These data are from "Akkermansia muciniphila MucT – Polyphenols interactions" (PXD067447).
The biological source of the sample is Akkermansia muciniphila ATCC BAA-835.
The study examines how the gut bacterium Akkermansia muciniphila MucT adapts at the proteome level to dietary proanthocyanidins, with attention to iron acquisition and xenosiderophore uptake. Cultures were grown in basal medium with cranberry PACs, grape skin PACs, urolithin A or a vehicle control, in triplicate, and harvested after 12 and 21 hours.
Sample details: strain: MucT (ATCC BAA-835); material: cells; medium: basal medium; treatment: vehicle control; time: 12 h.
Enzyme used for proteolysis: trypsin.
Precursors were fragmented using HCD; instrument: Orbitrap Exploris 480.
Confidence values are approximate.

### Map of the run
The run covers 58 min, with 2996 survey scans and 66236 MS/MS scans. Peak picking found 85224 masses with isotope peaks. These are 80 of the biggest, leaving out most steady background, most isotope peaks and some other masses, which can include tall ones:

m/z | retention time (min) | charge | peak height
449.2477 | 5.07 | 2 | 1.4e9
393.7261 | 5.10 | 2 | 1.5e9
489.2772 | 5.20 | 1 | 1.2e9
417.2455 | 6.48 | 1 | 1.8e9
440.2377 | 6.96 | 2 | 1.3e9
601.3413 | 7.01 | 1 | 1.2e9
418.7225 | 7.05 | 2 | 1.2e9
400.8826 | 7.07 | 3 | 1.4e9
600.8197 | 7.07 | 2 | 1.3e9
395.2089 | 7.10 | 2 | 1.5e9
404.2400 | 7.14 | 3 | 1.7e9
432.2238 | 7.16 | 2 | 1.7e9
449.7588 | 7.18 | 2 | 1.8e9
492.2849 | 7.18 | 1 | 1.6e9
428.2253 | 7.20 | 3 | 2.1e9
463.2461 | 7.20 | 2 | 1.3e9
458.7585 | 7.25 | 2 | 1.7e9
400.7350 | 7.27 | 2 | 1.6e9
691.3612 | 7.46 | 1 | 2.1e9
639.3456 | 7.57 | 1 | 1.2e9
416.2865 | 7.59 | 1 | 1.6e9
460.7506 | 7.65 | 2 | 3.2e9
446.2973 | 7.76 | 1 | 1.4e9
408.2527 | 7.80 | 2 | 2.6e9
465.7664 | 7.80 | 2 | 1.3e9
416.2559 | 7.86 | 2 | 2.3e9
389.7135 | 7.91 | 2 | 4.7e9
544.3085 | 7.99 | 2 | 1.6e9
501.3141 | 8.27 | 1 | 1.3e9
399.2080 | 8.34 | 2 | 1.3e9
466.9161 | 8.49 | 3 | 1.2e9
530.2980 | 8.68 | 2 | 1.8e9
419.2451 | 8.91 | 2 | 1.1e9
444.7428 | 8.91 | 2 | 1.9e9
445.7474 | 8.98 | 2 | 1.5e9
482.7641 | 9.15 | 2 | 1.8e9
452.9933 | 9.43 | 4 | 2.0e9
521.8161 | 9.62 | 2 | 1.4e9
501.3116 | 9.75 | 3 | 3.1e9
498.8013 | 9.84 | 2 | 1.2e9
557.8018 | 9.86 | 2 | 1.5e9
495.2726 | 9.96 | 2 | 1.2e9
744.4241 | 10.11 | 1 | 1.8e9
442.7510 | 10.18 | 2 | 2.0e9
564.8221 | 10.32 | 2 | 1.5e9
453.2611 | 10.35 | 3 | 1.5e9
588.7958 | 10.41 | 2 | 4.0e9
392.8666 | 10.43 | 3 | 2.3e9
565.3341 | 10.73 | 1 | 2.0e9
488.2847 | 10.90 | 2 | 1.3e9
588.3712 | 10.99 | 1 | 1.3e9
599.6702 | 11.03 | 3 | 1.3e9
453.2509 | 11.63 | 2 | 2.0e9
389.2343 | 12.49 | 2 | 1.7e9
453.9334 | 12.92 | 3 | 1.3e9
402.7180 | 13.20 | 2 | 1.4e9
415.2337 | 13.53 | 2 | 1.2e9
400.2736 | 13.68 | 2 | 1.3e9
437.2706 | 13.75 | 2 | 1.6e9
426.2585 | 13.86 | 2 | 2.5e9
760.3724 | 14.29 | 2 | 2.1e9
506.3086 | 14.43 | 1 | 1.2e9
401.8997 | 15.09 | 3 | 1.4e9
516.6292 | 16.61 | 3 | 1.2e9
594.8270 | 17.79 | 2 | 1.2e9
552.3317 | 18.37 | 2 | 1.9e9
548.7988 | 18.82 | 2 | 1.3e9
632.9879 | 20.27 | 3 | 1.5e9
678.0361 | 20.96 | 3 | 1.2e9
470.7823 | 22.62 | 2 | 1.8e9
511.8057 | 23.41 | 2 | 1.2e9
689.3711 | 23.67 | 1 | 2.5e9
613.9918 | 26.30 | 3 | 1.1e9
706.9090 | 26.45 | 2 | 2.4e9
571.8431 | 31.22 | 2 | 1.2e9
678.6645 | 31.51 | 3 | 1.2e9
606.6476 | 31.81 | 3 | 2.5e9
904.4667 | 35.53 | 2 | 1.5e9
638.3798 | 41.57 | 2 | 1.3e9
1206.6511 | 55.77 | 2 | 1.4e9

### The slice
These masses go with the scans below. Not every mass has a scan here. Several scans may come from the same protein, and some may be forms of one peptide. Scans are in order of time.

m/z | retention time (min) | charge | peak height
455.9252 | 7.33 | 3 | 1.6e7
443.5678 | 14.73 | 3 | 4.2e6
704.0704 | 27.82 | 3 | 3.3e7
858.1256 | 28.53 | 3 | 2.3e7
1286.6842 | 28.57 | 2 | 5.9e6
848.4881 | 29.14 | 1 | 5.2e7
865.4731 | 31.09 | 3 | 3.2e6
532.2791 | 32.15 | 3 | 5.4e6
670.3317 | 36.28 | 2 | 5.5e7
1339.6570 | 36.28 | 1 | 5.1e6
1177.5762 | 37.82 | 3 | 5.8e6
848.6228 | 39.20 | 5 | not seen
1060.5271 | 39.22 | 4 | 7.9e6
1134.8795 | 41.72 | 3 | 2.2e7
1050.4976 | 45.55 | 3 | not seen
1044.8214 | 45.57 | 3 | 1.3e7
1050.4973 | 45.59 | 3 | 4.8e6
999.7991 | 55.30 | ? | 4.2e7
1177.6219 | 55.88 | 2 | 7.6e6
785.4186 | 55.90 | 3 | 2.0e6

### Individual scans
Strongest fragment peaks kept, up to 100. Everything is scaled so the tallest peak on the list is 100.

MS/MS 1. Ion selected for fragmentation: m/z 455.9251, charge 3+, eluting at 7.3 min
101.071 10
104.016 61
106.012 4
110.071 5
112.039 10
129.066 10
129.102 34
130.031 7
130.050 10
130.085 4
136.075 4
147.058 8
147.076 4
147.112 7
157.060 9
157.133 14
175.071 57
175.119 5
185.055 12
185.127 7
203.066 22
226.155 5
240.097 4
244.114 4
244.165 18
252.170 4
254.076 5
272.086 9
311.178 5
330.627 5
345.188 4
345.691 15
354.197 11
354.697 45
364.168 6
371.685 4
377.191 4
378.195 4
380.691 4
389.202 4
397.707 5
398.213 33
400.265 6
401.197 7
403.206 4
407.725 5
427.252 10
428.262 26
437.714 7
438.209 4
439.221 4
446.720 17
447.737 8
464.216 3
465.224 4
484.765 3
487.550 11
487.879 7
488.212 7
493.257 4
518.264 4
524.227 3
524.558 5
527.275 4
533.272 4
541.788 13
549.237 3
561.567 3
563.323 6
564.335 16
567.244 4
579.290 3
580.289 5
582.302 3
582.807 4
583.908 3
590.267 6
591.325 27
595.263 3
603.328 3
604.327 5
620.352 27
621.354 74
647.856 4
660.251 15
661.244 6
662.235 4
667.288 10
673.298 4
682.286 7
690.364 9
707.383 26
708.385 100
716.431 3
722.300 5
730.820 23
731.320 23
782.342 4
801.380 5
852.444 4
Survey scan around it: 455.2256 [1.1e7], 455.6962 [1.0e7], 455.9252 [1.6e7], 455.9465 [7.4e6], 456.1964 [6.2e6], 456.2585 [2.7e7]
Best candidate: ALVNDHGERVKK
ID confidence: strong
From: Translation initiation factor IF-2 (infB, B2UQQ3)
Interpreted peaks: 147.112 (y1), 716.431 (y6), 427.252 (y7++), 484.765 (y8++), 541.788 (y9++), 591.325 (y10++), 647.856 (y11++), 185.127 (b2), 129.102 (y1-H2O), 130.085 (y1-NH3), 533.272 (y9-NH3++), 582.807 (y10-NH3++), 157.133 (a2), 110.071 (immonium H)

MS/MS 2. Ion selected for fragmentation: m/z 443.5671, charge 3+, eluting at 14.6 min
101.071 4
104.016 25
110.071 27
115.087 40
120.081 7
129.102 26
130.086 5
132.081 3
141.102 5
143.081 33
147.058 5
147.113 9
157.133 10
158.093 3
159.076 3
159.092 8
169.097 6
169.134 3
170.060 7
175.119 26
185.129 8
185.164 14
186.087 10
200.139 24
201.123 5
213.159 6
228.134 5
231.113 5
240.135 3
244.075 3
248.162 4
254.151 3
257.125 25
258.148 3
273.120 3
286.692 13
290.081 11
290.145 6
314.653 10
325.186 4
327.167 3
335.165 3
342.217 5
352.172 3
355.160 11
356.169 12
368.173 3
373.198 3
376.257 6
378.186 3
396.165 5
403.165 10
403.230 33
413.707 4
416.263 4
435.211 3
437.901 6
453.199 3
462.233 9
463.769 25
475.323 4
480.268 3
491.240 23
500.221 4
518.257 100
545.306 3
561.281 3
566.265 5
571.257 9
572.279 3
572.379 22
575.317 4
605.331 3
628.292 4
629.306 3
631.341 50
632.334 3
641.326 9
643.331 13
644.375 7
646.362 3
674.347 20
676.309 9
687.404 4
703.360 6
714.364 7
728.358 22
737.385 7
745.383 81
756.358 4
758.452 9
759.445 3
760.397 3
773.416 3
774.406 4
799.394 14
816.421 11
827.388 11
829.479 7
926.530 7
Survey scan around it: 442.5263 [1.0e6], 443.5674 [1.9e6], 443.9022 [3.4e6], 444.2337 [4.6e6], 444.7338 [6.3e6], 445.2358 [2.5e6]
Best candidate: C[Propionamide]DLPAADPVKTK
ID confidence: weak
From: Translation initiation factor IF-2 (infB, B2UQQ3), if the peptide is right
Interpreted peaks: 147.113 (y1), 248.162 (y2), 376.257 (y3), 475.323 (y4), 572.379 (y5), 286.692 (y5++), 687.404 (y6), 829.479 (y8), 926.530 (y9), 463.769 (y9++), 290.081 (b2), 403.165 (b3), 500.221 (b4), 571.257 (b5), 129.102 (y1-H2O), 130.086 (y1-NH3), 147.058 (a1)

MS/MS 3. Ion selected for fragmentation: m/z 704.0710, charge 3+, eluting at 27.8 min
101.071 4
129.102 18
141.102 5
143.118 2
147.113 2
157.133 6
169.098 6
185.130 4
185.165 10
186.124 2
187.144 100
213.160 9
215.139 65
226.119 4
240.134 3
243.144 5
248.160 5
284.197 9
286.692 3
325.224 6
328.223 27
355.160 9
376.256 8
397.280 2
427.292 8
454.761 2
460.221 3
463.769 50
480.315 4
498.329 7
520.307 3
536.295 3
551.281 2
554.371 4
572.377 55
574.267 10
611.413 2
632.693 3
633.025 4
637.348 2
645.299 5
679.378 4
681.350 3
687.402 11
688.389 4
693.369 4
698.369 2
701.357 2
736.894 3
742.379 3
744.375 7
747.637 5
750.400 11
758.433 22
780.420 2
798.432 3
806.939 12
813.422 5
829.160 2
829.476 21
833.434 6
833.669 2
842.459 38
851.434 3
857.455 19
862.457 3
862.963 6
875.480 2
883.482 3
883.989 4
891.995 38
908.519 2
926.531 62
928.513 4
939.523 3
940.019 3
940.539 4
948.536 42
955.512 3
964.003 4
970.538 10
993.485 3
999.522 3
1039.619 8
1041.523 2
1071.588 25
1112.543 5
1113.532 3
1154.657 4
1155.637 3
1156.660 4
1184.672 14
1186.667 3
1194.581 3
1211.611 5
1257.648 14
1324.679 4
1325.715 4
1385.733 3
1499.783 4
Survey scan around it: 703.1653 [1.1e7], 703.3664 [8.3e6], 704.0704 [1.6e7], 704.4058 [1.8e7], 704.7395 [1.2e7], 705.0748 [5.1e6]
Best candidate: TIIVAINKCDLPAADPVKTK
ID confidence: very strong
From: Translation initiation factor IF-2 (infB, B2UQQ3)
Interpreted peaks: 147.113 (y1), 248.160 (y2), 376.256 (y3), 572.377 (y5), 286.692 (y5++), 687.402 (y6), 758.433 (y7), 829.476 (y8), 926.531 (y9), 463.769 (y9++), 1039.619 (y10), 520.307 (y10++), 1257.648 (y12), 1385.733 (y13), 693.369 (y13++), 1499.783 (y14), 750.400 (y14++), 806.939 (y15++), 842.459 (y16++), 891.995 (y17++), 948.536 (y18++), 632.693 (y18+++), 215.139 (b2), 328.223 (b3), 427.292 (b4), 498.329 (b5), 611.413 (b6), 1071.588 (b10), 536.295 (b10++), 1184.672 (b11), 129.102 (y1-H2O), 554.371 (y5-H2O), 908.519 (y9-H2O), 454.761 (y9-H2O++), 798.432 (y15-NH3++), 883.482 (y17-NH3++), 940.019 (y18-NH3++), 480.315 (b5-H2O), 939.523 (b9-NH3), 187.144 (a2), 141.102 (PA-CO internal), 157.133 (AI-CO internal), 169.098 (PA internal), 185.130 (AI internal), 185.165 (IV-CO internal), 213.160 (IV internal), 240.134 (PAA internal), 243.144 (NK internal), 284.197 (IVA internal), 325.224 (PVK internal), 355.160 (PAAD internal), 397.280 (IIVA internal), 460.221 (KCDL internal), 551.281 (PAADPV internal), 633.025 (y18+++ isotope), 883.989 (y17-NH3++ isotope)

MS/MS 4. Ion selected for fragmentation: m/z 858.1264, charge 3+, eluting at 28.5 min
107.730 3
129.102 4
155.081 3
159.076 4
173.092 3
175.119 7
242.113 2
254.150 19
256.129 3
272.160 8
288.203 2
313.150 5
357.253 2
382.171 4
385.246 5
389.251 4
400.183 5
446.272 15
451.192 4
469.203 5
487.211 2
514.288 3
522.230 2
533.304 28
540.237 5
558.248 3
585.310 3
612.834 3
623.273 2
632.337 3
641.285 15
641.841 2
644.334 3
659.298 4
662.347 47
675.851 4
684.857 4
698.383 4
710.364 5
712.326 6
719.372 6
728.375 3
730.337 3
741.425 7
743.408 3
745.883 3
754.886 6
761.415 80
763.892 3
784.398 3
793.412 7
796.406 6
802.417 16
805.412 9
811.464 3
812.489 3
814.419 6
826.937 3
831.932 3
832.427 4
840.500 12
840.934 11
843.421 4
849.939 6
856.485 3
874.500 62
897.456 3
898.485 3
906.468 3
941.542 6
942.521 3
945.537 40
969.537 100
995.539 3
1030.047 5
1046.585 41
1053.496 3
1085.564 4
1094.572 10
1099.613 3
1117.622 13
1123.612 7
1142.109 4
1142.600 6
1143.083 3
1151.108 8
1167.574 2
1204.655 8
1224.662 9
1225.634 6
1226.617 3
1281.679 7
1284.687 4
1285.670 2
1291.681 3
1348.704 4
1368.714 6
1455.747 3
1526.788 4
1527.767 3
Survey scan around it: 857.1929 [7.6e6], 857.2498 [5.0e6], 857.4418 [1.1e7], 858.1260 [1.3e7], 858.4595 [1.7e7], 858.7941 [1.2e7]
Best candidate: ASIIEARVEPGTGSSATAIVESGTIR
ID confidence: very strong
From: Translation initiation factor IF-2 (infB, B2UQQ3)
Interpreted peaks: 175.119 (y1), 288.203 (y2), 389.251 (y3), 446.272 (y4), 533.304 (y5), 662.347 (y6), 761.415 (y7), 874.500 (y8), 945.537 (y9), 1046.585 (y10), 1117.622 (y11), 1204.655 (y12), 1291.681 (y13), 1348.704 (y14), 802.417 (y17++), 1030.047 (y21++), 1094.572 (y22++), 1151.108 (y23++), 159.076 (b2), 272.160 (b3), 385.246 (b4), 514.288 (b5), 741.425 (b7), 840.500 (b8), 969.537 (b9), 1123.612 (b11), 1224.662 (b12), 612.834 (b12++), 1281.679 (b13), 1368.714 (b14), 684.857 (b14++), 1455.747 (b15), 728.375 (b15++), 1526.788 (b16), 763.892 (b16++), 814.419 (b17++), 849.939 (b18++), 1143.083 (b24++), 644.334 (y6-H2O), 743.408 (y7-H2O), 856.485 (y8-H2O), 1099.613 (y11-H2O), 793.412 (y17-H2O++), 1085.564 (y22-H2O++), 1142.109 (y23-H2O++), 1142.600 (y23-NH3++), 254.150 (b3-H2O), 632.337 (b13-H2O++), 675.851 (b14-H2O++), 719.372 (b15-H2O++), 754.886 (b16-H2O++), 805.412 (b17-H2O++), 840.934 (b18-H2O++), 941.542 (a9), 155.081 (PG internal), 173.092 (AT internal), 256.129 (PGT internal), 313.150 (PGTG internal), 400.183 (PGTGS internal), 487.211 (PGTGSS internal)

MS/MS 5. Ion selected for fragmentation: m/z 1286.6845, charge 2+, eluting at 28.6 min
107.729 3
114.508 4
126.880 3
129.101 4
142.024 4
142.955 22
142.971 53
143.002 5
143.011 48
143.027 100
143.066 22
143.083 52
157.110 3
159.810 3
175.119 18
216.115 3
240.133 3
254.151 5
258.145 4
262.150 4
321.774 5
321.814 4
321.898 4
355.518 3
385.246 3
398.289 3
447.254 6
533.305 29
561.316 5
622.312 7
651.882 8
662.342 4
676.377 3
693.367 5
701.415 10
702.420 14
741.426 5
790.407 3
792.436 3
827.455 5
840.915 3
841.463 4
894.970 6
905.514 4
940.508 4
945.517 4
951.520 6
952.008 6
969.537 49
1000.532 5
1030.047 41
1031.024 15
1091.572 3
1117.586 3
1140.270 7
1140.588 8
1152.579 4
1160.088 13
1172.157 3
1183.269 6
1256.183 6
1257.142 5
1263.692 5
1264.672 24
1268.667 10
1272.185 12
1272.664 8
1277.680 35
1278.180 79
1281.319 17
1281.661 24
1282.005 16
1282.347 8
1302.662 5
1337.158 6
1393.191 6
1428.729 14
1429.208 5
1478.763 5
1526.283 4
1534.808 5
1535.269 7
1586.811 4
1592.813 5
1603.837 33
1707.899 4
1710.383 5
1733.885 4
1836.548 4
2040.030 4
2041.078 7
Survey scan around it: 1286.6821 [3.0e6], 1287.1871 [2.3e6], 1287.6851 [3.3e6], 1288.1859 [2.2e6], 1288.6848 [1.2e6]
The same neutral mass as scan 4, in a different charge state and at about the same time. The peaks in common include that scan's b4, b7, b9, b13, y1, y5, y6 and y21++.
Best candidate: ASIIEARVEPGTGSSATAIVESGTIR
ID confidence: strong
From: Translation initiation factor IF-2 (infB, B2UQQ3)
Interpreted peaks: 175.119 (y1), 533.305 (y5), 662.342 (y6), 1603.837 (y17), 1030.047 (y21++), 385.246 (b4), 741.426 (b7), 969.537 (b9), 1281.661 (b13), 2040.030 (b21), 157.110 (y1-H2O), 1586.811 (y17-NH3), 2041.078 (y21-H2O), 254.151 (b3-H2O), 951.520 (b9-H2O), 1263.692 (b13-H2O), 1264.672 (b13-NH3), 1277.680 (prec-H2O++), 1278.180 (prec-NH3++)

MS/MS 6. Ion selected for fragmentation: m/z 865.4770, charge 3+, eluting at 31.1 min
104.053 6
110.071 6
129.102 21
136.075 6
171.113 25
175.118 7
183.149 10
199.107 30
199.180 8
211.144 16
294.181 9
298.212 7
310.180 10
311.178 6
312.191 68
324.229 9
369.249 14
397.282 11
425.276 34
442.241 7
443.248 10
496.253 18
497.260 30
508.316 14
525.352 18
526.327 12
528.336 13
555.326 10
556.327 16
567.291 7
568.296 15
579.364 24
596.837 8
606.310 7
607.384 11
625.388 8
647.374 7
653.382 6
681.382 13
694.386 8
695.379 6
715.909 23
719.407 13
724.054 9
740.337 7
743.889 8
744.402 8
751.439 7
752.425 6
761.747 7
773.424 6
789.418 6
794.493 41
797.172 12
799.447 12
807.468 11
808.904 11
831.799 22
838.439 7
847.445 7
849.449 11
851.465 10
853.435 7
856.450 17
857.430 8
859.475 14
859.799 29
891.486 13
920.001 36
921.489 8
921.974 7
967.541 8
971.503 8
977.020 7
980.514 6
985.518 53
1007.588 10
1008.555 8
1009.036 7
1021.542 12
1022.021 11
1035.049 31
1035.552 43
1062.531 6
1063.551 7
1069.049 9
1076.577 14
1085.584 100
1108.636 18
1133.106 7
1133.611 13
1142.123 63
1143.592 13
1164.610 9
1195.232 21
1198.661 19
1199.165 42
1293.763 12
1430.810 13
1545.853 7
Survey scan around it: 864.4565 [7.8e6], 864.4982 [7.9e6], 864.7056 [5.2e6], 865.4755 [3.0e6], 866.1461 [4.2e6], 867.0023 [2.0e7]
Best candidate: TPIITVMGHVDHGKTSLLDYIRK
ID confidence: very strong
From: Translation initiation factor IF-2 (infB, B2UQQ3)
Interpreted peaks: 579.364 (y4), 694.386 (y5), 807.468 (y6), 1007.588 (y8), 1108.636 (y9), 1293.763 (y11), 647.374 (y11++), 1430.810 (y12), 715.909 (y12++), 1545.853 (y13), 773.424 (y13++), 891.486 (y15++), 920.001 (y16++), 985.518 (y17++), 1035.049 (y18++), 1085.584 (y19++), 1142.123 (y20++), 761.747 (y20+++), 1198.661 (y21++), 799.447 (y21+++), 199.107 (b2), 312.191 (b3), 425.276 (b4), 526.327 (b5), 625.388 (b6), 1164.610 (b11), 743.889 (b14++), 129.102 (y1-H2O), 977.020 (y17-NH3++), 1076.577 (y19-H2O++), 1133.106 (y20-H2O++), 1133.611 (y20-NH3++), 294.181 (b3-H2O), 508.316 (b5-H2O), 607.384 (b6-H2O), 171.113 (a2), 397.282 (a4), 859.475 (prec-H2O+++), 859.799 (prec-NH3+++), 183.149 (PI-CO internal), 211.144 (PI internal), 324.229 (PII internal), 104.053 (immonium M), 110.071 (immonium H), 136.075 (immonium Y), 1035.552 (y18++ isotope), 1199.165 (y21++ isotope)

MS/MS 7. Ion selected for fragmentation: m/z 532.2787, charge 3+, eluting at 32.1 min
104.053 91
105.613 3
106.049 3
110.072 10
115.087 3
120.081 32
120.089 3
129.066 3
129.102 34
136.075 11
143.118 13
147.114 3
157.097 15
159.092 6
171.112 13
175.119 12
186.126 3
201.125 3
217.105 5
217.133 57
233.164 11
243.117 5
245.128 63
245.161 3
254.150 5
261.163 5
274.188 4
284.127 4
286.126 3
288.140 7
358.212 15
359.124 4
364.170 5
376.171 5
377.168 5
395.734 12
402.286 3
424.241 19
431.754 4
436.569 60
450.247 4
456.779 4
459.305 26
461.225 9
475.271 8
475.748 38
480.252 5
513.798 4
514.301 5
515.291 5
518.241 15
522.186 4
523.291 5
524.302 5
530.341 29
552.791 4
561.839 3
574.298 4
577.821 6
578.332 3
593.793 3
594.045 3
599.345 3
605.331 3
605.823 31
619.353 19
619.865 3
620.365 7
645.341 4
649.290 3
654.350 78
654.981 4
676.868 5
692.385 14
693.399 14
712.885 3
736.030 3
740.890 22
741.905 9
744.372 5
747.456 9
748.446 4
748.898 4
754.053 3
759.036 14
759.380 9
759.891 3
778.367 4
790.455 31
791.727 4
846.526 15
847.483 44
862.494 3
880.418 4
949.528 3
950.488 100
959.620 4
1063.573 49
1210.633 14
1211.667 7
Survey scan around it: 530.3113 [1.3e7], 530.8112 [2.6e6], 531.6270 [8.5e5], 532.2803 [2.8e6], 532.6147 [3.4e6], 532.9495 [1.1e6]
Best candidate: VGMPFICGPYAGKVR
ID confidence: very strong
From: Translation initiation factor IF-2 (infB, B2UQQ3)
Interpreted peaks: 175.119 (y1), 274.188 (y2), 402.286 (y3), 459.305 (y4), 530.341 (y5), 693.399 (y6), 790.455 (y7), 395.734 (y7++), 847.483 (y8), 424.241 (y8++), 950.488 (y9), 475.748 (y9++), 1063.573 (y10), 1210.633 (y11), 605.823 (y11++), 654.350 (y12++), 436.569 (y12+++), 480.252 (y13+++), 157.097 (b2), 288.140 (b3), 645.341 (b6), 129.102 (a2), 129.066 (AG internal), 186.126 (GK internal), 217.133 (PF-CO internal), 245.128 (PF internal), 358.212 (PFI internal), 364.170 (FIC internal), 376.171 (MPF internal), 461.225 (PFIC internal), 518.241 (PFICG internal), 104.053 (immonium M), 120.081 (immonium F), 136.075 (immonium Y)

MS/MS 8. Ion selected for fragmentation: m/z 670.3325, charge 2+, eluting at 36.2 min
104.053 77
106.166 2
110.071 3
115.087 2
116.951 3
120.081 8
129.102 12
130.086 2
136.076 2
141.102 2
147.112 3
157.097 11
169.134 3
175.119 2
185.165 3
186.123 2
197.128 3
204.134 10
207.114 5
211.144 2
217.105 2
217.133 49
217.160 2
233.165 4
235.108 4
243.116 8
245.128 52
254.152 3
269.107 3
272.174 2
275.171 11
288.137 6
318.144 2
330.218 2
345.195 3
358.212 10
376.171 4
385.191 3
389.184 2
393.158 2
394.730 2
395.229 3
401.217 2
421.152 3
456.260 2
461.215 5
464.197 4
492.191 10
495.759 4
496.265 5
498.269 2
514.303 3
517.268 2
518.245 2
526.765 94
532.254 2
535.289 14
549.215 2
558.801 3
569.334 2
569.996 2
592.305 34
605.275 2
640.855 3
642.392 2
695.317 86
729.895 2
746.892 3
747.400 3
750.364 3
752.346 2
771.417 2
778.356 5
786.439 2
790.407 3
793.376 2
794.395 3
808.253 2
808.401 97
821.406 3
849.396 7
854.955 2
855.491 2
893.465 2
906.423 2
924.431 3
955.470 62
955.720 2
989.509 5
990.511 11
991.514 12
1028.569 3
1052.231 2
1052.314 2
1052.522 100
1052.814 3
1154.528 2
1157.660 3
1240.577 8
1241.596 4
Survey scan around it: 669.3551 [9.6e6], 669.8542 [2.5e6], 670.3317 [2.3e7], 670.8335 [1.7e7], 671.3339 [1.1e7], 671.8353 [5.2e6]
Against scan 7, the neutral mass is about 255.16 Da lighter. Recurring here: that scan's b2 and b3. Shifted by that mass: scan 7's y4 to 204.134 (y2 here), y5 to 275.171 (y3 here), y7 to 535.289 (y5 here), y8 to 592.305 (y6 here), y9 to 695.317 (y7 here).
Best candidate: VGMPFICGPYAGK
ID confidence: very strong
From: Translation initiation factor IF-2 (infB, B2UQQ3)
Interpreted peaks: 147.112 (y1), 204.134 (y2), 275.171 (y3), 535.289 (y5), 592.305 (y6), 695.317 (y7), 808.401 (y8), 955.470 (y9), 1052.522 (y10), 526.765 (y10++), 1240.577 (y12), 157.097 (b2), 288.137 (b3), 385.191 (b4), 532.254 (b5), 130.086 (y1-NH3), 186.123 (y2-H2O), 129.102 (a2), 207.114 (YA-CO internal), 217.133 (PF-CO internal), 235.108 (YA internal), 245.128 (PF internal), 318.144 (GPY internal), 358.212 (PFI internal), 376.171 (MPF internal), 389.184 (GPYA internal), 421.152 (CGPY internal), 518.245 (PFICG internal), 104.053 (immonium M), 120.081 (immonium F), 136.076 (immonium Y)

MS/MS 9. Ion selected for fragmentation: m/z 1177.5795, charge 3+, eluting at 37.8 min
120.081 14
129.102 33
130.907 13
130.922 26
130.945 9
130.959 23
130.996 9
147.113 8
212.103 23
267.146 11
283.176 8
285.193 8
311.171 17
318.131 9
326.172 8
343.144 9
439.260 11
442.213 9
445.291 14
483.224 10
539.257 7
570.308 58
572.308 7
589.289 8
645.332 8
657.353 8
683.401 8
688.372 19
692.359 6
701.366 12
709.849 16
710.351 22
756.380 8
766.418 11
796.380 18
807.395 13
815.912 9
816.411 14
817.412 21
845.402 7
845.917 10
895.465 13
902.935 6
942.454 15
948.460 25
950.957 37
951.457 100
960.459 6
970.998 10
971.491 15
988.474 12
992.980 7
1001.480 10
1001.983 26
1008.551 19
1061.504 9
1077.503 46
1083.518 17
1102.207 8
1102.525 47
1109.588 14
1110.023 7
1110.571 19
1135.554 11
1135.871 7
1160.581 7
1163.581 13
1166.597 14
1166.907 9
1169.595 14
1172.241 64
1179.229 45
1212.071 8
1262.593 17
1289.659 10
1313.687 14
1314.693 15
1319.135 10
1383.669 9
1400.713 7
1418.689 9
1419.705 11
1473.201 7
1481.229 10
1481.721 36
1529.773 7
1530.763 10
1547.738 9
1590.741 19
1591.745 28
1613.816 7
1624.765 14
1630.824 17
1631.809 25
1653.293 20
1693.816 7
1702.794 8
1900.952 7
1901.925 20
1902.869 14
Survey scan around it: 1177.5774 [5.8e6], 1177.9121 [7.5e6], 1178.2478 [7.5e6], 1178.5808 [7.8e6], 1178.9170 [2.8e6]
Best candidate: KVGPGMPVEITGFSETPNVGDELVEMENERAAK
ID confidence: very strong
From: Translation initiation factor IF-2 (infB, B2UQQ3)
Interpreted peaks: 147.113 (y1), 445.291 (y4), 688.372 (y6), 817.412 (y7), 948.460 (y8), 1077.503 (y9), 539.257 (y9++), 1289.659 (y11), 645.332 (y11++), 1418.689 (y12), 709.849 (y12++), 1590.741 (y14), 845.402 (y15++), 950.957 (y17++), 1001.480 (y18++), 1481.229 (y27++), 285.193 (b3), 439.260 (b5), 570.308 (b6), 766.418 (b8), 895.465 (b9), 1008.551 (b10), 1109.588 (b11), 1313.687 (b13), 657.353 (b13++), 1400.713 (b14), 1529.773 (b15), 1630.824 (b16), 815.912 (b16++), 970.998 (b19++), 129.102 (y1-H2O), 942.454 (y17-NH3++), 992.980 (y18-NH3++), 692.359 (b14-NH3++), 756.380 (b15-H2O++), 1613.816 (b16-NH3), 807.395 (b16-NH3++), 212.103 (GPG internal), 311.171 (PNV internal), 318.131 (SET internal), 326.172 (PVE internal), 343.144 (GPGM internal), 483.224 (PNVGD internal), 120.081 (immonium F), 710.351 (y12++ isotope), 816.411 (b16++ isotope), 1314.693 (b13 isotope), 1591.745 (y14 isotope)

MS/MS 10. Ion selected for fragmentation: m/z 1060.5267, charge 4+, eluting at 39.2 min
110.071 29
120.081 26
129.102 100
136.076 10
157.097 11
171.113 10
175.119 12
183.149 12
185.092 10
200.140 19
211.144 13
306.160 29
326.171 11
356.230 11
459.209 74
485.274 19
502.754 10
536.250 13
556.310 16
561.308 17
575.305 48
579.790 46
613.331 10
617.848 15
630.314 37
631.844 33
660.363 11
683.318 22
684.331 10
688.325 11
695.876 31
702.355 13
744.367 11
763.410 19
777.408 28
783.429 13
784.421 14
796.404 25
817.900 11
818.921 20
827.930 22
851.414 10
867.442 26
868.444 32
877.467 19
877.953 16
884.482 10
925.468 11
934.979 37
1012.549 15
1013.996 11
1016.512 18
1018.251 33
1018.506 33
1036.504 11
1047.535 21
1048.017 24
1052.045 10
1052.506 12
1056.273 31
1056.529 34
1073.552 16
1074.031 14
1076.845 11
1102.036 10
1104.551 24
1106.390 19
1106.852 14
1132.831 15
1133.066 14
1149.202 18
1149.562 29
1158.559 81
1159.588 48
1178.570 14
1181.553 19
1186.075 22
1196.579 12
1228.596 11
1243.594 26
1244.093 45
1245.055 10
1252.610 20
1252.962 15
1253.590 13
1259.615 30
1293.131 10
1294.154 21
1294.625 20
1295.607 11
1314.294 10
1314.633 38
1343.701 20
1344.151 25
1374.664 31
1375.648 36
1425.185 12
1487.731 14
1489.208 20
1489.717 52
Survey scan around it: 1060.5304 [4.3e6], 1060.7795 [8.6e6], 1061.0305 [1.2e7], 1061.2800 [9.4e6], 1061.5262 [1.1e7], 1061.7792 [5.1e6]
Best candidate: VAKGEAGGITQHIGAYTVDYNGSTLTFLDTPGHAIFTEMR
ID confidence: very strong
From: Translation initiation factor IF-2 (infB, B2UQQ3)
Interpreted peaks: 175.119 (y1), 306.160 (y2), 536.250 (y4), 683.318 (y5), 796.404 (y6), 867.442 (y7), 502.754 (y8++), 1158.559 (y10), 579.790 (y10++), 1259.615 (y11), 630.314 (y11++), 1374.664 (y12), 1487.731 (y13), 744.367 (y13++), 817.900 (y14++), 1047.535 (y19++), 1104.551 (y20++), 1186.075 (y21++), 1243.594 (y22++), 1293.131 (y23++), 1425.185 (y25++), 1489.208 (y27++), 1228.596 (y34+++), 1314.294 (y37+++), 171.113 (b2), 356.230 (b4), 485.274 (b5), 556.310 (b6), 613.331 (b7), 783.429 (b9), 884.482 (b10), 1012.549 (b11), 575.305 (b12++), 631.844 (b13++), 660.363 (b14++), 695.876 (b15++), 777.408 (b16++), 827.930 (b17++), 877.467 (b18++), 934.979 (b19++), 1016.512 (b20++), 1102.036 (b22++), 1252.610 (b25++), 818.921 (b17-H2O++), 1244.093 (b25-NH3++), 1294.154 (b26-H2O++), 1294.625 (b26-NH3++), 1056.273 (prec-NH3++++), 200.140 (AK internal), 110.071 (immonium H), 120.081 (immonium F), 136.076 (immonium Y), 1056.529 (prec-NH3++++ isotope), 1314.633 (y37+++ isotope), 1489.717 (y27++ isotope)

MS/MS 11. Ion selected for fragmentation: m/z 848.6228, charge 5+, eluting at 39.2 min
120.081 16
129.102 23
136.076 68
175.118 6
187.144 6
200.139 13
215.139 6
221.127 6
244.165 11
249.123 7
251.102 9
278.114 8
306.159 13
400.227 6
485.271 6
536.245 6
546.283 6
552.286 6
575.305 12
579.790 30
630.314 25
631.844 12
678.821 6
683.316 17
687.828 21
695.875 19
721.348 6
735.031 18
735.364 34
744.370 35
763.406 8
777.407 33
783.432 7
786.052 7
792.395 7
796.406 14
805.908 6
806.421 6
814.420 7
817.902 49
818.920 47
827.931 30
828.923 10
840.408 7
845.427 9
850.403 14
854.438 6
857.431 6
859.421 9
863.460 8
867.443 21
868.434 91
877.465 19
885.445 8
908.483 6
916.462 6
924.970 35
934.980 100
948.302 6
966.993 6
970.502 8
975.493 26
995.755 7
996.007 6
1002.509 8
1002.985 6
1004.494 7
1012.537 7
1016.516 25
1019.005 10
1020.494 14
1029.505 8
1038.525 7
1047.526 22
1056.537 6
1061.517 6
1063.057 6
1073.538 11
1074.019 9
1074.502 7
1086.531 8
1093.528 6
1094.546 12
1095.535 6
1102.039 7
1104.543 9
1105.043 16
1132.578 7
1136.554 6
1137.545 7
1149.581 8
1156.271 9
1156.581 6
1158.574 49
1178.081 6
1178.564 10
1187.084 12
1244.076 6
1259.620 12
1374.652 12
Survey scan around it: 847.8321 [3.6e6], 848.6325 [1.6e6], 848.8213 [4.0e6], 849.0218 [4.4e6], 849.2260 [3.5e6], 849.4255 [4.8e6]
Same neutral mass as scan 10, in a different charge state and at about the same time. The peaks in common include scan 10's y10++, y11, y11++, y12, y13++, y14++, y19++ and y20++.
Best candidate: VAKGEAGGITQHIGAYTVDYNGSTLTFLDTPGHAIFTEMR
ID confidence: very strong
From: Translation initiation factor IF-2 (infB, B2UQQ3)
Interpreted peaks: 175.118 (y1), 306.159 (y2), 536.245 (y4), 683.316 (y5), 796.406 (y6), 867.443 (y7), 1004.494 (y8), 1061.517 (y9), 1158.574 (y10), 579.790 (y10++), 1259.620 (y11), 630.314 (y11++), 1374.652 (y12), 687.828 (y12++), 744.370 (y13++), 817.902 (y14++), 868.434 (y15++), 924.970 (y16++), 975.493 (y17++), 1019.005 (y18++), 1047.526 (y19++), 1104.543 (y20++), 485.271 (b5), 783.432 (b9), 1012.537 (b11), 575.305 (b12++), 631.844 (b13++), 695.875 (b15++), 777.407 (b16++), 827.931 (b17++), 552.286 (b17+++), 877.465 (b18++), 934.980 (b19++), 1016.516 (b20++), 1073.538 (b21++), 1102.039 (b22++), 735.031 (b22+++), 850.403 (y7-NH3), 678.821 (y12-H2O++), 735.364 (y13-H2O++), 859.421 (y15-H2O++), 916.462 (y16-NH3++), 966.993 (y17-NH3++), 1038.525 (y19-H2O++), 1095.535 (y20-H2O++), 1132.578 (b12-NH3), 818.920 (b17-H2O++), 1093.528 (b22-NH3++), 1136.554 (b23-H2O++), 1187.084 (b24-H2O++), 187.144 (IT-CO internal), 200.139 (AK internal), 215.139 (IT internal), 221.127 (TF-CO internal), 249.123 (TF internal), 278.114 (YN internal), 120.081 (immonium F), 136.076 (immonium Y), 1105.043 (y20++ isotope)

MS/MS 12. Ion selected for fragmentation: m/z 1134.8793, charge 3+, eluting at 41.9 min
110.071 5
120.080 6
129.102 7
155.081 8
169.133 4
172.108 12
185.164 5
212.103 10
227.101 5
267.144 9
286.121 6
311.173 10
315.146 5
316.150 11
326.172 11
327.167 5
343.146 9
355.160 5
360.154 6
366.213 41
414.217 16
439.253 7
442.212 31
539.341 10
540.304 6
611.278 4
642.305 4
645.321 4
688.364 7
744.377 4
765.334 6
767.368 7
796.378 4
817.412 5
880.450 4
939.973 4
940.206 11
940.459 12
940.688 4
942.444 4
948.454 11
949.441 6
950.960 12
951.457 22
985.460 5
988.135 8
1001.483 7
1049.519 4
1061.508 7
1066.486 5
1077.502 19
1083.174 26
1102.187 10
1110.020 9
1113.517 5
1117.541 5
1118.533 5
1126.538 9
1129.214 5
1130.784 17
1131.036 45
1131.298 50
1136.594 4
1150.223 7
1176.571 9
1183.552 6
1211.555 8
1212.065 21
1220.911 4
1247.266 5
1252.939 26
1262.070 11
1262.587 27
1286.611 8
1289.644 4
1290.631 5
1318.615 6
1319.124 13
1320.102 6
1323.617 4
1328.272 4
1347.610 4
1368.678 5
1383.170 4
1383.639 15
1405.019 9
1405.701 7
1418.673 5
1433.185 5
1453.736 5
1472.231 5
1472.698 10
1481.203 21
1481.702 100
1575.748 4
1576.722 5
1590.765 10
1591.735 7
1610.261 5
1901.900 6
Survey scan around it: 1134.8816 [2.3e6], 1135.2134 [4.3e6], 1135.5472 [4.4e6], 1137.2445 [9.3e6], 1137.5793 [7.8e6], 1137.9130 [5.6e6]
Compared with scan 9, this peptide measures about 128.10 Da lighter. Recurring here: that scan's y9, y11, y11++, y12, y14, y17++, y18++ and y27++. Shifted by that mass: scan 9's b6 to 442.212 (b5 here), b9 to 767.368 (b8 here), b10 to 880.450 (b9 here).
Best candidate: VGPGMPVEITGFSETPNVGDELVEMENERAAK
ID confidence: very strong
From: Translation initiation factor IF-2 (infB, B2UQQ3)
Interpreted peaks: 688.364 (y6), 817.412 (y7), 948.454 (y8), 1077.502 (y9), 1176.571 (y10), 1289.644 (y11), 645.321 (y11++), 1418.673 (y12), 1590.765 (y14), 950.960 (y17++), 1001.483 (y18++), 1211.555 (y22++), 1262.070 (y23++), 1318.615 (y24++), 1383.170 (y25++), 1481.203 (y27++), 311.173 (b4), 442.212 (b5), 767.368 (b8), 880.450 (b9), 942.444 (y17-NH3++), 1472.231 (y27-H2O++), 1472.698 (y27-NH3++), 1383.639 (b14-H2O), 129.102 (a2), 414.217 (a5), 1129.214 (prec-NH3+++), 212.103 (GPG internal), 286.121 (PGM internal), 326.172 (PVE internal), 360.154 (VEM internal), 439.253 (PVEI internal), 611.278 (PGMPVE internal), 120.080 (immonium F), 951.457 (y17++ isotope), 1212.065 (y22++ isotope), 1319.124 (y24++ isotope)

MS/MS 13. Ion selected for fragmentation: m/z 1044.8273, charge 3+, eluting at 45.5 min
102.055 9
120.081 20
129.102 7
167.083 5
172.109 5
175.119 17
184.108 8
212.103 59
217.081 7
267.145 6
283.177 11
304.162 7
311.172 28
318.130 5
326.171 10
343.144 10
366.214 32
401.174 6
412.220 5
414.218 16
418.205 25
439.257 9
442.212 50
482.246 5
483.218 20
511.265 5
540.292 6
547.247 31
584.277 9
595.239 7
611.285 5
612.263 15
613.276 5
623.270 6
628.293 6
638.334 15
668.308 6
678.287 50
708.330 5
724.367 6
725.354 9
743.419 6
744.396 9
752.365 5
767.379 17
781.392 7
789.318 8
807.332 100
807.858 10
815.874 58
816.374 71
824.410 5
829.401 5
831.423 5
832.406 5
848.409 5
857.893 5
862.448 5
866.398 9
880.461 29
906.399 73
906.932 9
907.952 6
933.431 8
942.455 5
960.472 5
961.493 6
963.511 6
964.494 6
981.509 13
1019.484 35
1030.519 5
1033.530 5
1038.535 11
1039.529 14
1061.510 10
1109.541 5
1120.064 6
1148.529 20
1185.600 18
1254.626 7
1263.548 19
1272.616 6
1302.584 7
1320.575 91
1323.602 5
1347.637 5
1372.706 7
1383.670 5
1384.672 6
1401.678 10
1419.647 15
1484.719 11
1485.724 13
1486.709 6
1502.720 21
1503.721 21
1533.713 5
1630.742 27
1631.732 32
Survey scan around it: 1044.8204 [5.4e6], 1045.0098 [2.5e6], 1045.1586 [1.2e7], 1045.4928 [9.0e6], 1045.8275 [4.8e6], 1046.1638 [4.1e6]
Against scan 12, this peptide measures about 270.16 Da lighter. The peaks in common include scan 12's b4, b5, b8 and b9. Moved by the same mass: scan 12's y6 to 418.205 (y3 here), y7 to 547.247 (y4 here), y8 to 678.287 (y5 here), y9 to 807.332 (y6 here), y10 to 906.399 (y7 here).
Best candidate: VGPGMPVEITGFSETPNVGDELVEMENER
ID confidence: very strong
From: Translation initiation factor IF-2 (infB, B2UQQ3)
Interpreted peaks: 175.119 (y1), 304.162 (y2), 418.205 (y3), 547.247 (y4), 678.287 (y5), 807.332 (y6), 906.399 (y7), 1019.484 (y8), 1148.529 (y9), 1263.548 (y10), 1320.575 (y11), 1419.647 (y12), 1630.742 (y14), 815.874 (y14++), 866.398 (y15++), 311.172 (b4), 442.212 (b5), 638.334 (b7), 767.379 (b8), 880.461 (b9), 981.509 (b10), 1038.535 (b11), 1185.600 (b12), 1401.678 (b14), 1502.720 (b15), 789.318 (y6-H2O), 623.270 (y10-H2O++), 862.448 (b9-H2O), 1254.626 (b13-H2O), 1383.670 (b14-H2O), 1484.719 (b15-H2O), 129.102 (a2), 283.177 (a4), 414.218 (a5), 184.108 (PN-CO internal), 212.103 (PN internal), 217.081 (SE internal), 318.130 (SET internal), 326.171 (PVE internal), 343.144 (GPGM internal), 412.220 (TPNV internal), 439.257 (PVEI internal), 482.246 (PGMPV internal), 483.218 (PNVGD internal), 611.285 (PGMPVE internal), 612.263 (PNVGDE internal), 102.055 (immonium E), 120.081 (immonium F), 816.374 (y14++ isotope), 1384.672 (b14-H2O isotope), 1485.724 (b15-H2O isotope), 1503.721 (b15 isotope), 1631.732 (y14 isotope)

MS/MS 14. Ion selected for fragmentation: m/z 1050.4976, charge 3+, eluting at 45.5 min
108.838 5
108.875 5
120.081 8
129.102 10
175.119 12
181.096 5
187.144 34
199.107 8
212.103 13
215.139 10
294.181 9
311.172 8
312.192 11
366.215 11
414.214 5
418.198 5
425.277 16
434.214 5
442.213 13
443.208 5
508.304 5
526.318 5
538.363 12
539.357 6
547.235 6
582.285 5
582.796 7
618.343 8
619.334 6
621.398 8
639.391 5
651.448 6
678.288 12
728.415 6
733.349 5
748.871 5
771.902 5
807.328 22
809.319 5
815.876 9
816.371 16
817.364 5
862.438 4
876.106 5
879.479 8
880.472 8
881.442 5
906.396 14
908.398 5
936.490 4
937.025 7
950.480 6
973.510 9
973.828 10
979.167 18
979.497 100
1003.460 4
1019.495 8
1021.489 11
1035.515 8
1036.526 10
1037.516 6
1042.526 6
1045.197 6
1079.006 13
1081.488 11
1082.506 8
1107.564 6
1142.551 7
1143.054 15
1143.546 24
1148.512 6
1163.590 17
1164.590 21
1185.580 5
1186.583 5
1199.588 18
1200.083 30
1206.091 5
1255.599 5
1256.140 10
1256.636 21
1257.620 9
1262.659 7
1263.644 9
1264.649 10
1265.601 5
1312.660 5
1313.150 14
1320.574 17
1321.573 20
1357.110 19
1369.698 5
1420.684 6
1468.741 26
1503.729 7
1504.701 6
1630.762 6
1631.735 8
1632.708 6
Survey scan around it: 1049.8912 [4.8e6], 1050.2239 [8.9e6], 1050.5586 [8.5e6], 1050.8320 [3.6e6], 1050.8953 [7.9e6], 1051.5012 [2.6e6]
Best candidate: VGPGM[Oxidation]PVEITGFSETPNVGDELVEMENER via the M+1 peak
ID confidence: weak
Next best: VGPGMP[Oxidation]VEITGFSETPNVGDELVEMENER via the M+1 peak (very weak); VGPGM[Oxidation]PVEITGFSETPN[Deamidated]VGDELVEMENER (very weak)
From: Translation initiation factor IF-2 (infB, B2UQQ3)
Interpreted peaks (best match): 175.119 (y1), 418.198 (y3), 678.288 (y5), 807.328 (y6), 906.396 (y7), 1019.495 (y8), 1148.512 (y9), 1320.574 (y11), 1630.762 (y14), 815.876 (y14++), 311.172 (b4), 979.497 (b10-H2O), 1036.526 (b11-H2O), 129.102 (a2), 212.103 (GPG internal), 120.081 (immonium F), 816.371 (y14++ isotope), 1321.573 (y11 isotope)

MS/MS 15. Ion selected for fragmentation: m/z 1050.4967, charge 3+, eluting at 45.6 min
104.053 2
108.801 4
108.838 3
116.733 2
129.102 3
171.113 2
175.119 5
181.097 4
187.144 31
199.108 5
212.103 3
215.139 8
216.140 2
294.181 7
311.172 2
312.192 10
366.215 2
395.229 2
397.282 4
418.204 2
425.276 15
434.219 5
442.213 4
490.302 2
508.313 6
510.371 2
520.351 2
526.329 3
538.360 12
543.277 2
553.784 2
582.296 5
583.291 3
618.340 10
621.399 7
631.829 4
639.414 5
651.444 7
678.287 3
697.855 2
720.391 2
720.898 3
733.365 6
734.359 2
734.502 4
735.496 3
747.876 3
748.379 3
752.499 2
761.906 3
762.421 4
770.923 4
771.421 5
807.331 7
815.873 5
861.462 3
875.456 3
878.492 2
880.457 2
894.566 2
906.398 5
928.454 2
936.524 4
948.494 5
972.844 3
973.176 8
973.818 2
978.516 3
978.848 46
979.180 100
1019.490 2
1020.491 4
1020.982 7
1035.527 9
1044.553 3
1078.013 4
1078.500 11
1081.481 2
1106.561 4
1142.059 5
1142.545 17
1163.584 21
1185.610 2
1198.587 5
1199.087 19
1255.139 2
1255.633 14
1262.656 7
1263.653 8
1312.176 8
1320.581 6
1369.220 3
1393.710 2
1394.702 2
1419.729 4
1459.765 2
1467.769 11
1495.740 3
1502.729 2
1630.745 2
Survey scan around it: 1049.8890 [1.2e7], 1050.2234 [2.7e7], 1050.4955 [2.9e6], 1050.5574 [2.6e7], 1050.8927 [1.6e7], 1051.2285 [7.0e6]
Best candidate: VGPGM[Oxidation]PVEITGFSETPNVGDELVEMENER via the M+1 peak
ID confidence: moderate
Next best: VGPGMP[Oxidation]VEITGFSETPNVGDELVEMENER via the M+1 peak (very weak); VGPGMPVEITGFSETP[Oxidation]NVGDELVEMENER via the M+1 peak (very weak)
The site of the modification is ambiguous.
From: Translation initiation factor IF-2 (infB, B2UQQ3)
Interpreted peaks (best match): 175.119 (y1), 418.204 (y3), 678.287 (y5), 807.331 (y6), 906.398 (y7), 1019.490 (y8), 1320.581 (y11), 1630.745 (y14), 815.873 (y14++), 311.172 (b4), 129.102 (a2), 104.053 (immonium M), 1020.491 (y8 isotope)

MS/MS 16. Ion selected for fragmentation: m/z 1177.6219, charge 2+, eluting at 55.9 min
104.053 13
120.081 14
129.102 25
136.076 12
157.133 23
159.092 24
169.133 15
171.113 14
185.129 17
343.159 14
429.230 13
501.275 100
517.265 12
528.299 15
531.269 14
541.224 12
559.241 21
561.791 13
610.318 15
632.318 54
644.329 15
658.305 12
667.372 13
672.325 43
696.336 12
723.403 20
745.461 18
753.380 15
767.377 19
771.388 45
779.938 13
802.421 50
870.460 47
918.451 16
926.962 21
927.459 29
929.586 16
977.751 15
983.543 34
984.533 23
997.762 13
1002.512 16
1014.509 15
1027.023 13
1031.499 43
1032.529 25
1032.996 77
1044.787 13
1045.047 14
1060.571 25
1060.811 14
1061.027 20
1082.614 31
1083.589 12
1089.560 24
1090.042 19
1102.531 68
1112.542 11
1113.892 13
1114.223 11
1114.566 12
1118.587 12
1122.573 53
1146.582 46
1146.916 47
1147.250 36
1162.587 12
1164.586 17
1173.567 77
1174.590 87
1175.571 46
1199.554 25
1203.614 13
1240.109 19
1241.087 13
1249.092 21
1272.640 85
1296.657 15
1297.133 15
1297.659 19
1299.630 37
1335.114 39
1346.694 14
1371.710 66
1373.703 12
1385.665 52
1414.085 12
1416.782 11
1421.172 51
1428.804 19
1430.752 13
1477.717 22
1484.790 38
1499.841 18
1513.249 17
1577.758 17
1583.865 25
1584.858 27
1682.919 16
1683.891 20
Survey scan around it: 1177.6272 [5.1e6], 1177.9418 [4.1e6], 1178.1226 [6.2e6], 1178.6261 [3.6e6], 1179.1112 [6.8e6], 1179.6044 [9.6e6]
Best candidate: GADVTDIVVLVVAANDGIMPQTR
ID confidence: very strong
From: Translation initiation factor IF-2 (infB, B2UQQ3)
Interpreted peaks: 501.275 (y4), 632.318 (y5), 802.421 (y7), 1031.499 (y9), 1102.531 (y10), 1173.567 (y11), 1272.640 (y12), 1371.710 (y13), 1484.790 (y14), 1583.865 (y15), 1682.919 (y16), 343.159 (b4), 559.241 (b6), 672.325 (b7), 771.388 (b8), 870.460 (b9), 983.543 (b10), 1082.614 (b11), 541.224 (b6-H2O), 753.380 (b8-H2O), 644.329 (a7), 104.053 (immonium M), 1584.858 (y15 isotope)

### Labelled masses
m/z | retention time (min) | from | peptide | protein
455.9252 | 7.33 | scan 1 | ALVNDHGERVKK | infB
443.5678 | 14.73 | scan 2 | C[Propionamide]DLPAADPVKTK (only a guess) | infB, if the peptide is right
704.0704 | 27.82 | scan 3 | TIIVAINKCDLPAADPVKTK | infB
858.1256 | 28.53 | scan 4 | ASIIEARVEPGTGSSATAIVESGTIR | infB
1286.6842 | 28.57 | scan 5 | ASIIEARVEPGTGSSATAIVESGTIR | infB
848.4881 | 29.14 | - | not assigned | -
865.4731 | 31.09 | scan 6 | TPIITVMGHVDHGKTSLLDYIRK | infB
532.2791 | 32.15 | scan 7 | VGMPFICGPYAGKVR | infB
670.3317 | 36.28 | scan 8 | VGMPFICGPYAGK | infB
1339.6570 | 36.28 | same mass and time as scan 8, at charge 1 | VGMPFICGPYAGK | infB
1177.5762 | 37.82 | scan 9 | KVGPGMPVEITGFSETPNVGDELVEMENERAAK | infB
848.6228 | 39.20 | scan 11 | VAKGEAGGITQHIGAYTVDYNGSTLTFLDTPGHAIFTEMR | infB
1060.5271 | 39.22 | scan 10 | VAKGEAGGITQHIGAYTVDYNGSTLTFLDTPGHAIFTEMR | infB
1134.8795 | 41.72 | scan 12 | VGPGMPVEITGFSETPNVGDELVEMENERAAK | infB
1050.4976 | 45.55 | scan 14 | VGPGM[Oxidation]PVEITGFSETPNVGDELVEMENER via the M+1 peak (modification uncertain) | infB
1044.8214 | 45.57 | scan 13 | VGPGMPVEITGFSETPNVGDELVEMENER | infB
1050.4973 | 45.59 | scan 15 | VGPGM[Oxidation]PVEITGFSETPNVGDELVEMENER via the M+1 peak (site uncertain) | infB
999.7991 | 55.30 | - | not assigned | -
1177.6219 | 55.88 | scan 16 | GADVTDIVVLVVAANDGIMPQTR | infB
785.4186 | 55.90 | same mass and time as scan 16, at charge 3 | GADVTDIVVLVVAANDGIMPQTR | infB

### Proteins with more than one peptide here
- Scans 1, 3, 4, 5, 6, 7, 8, 9, 10, 11, 12, 13, 14, 15 and 16: 11 peptides of Translation initiation factor IF-2 (infB, B2UQQ3). These scans cover residues 185-207, 210-249, 252-274, 286-305 and 361-445 of its 683 residues. Scan 2 may belong here too.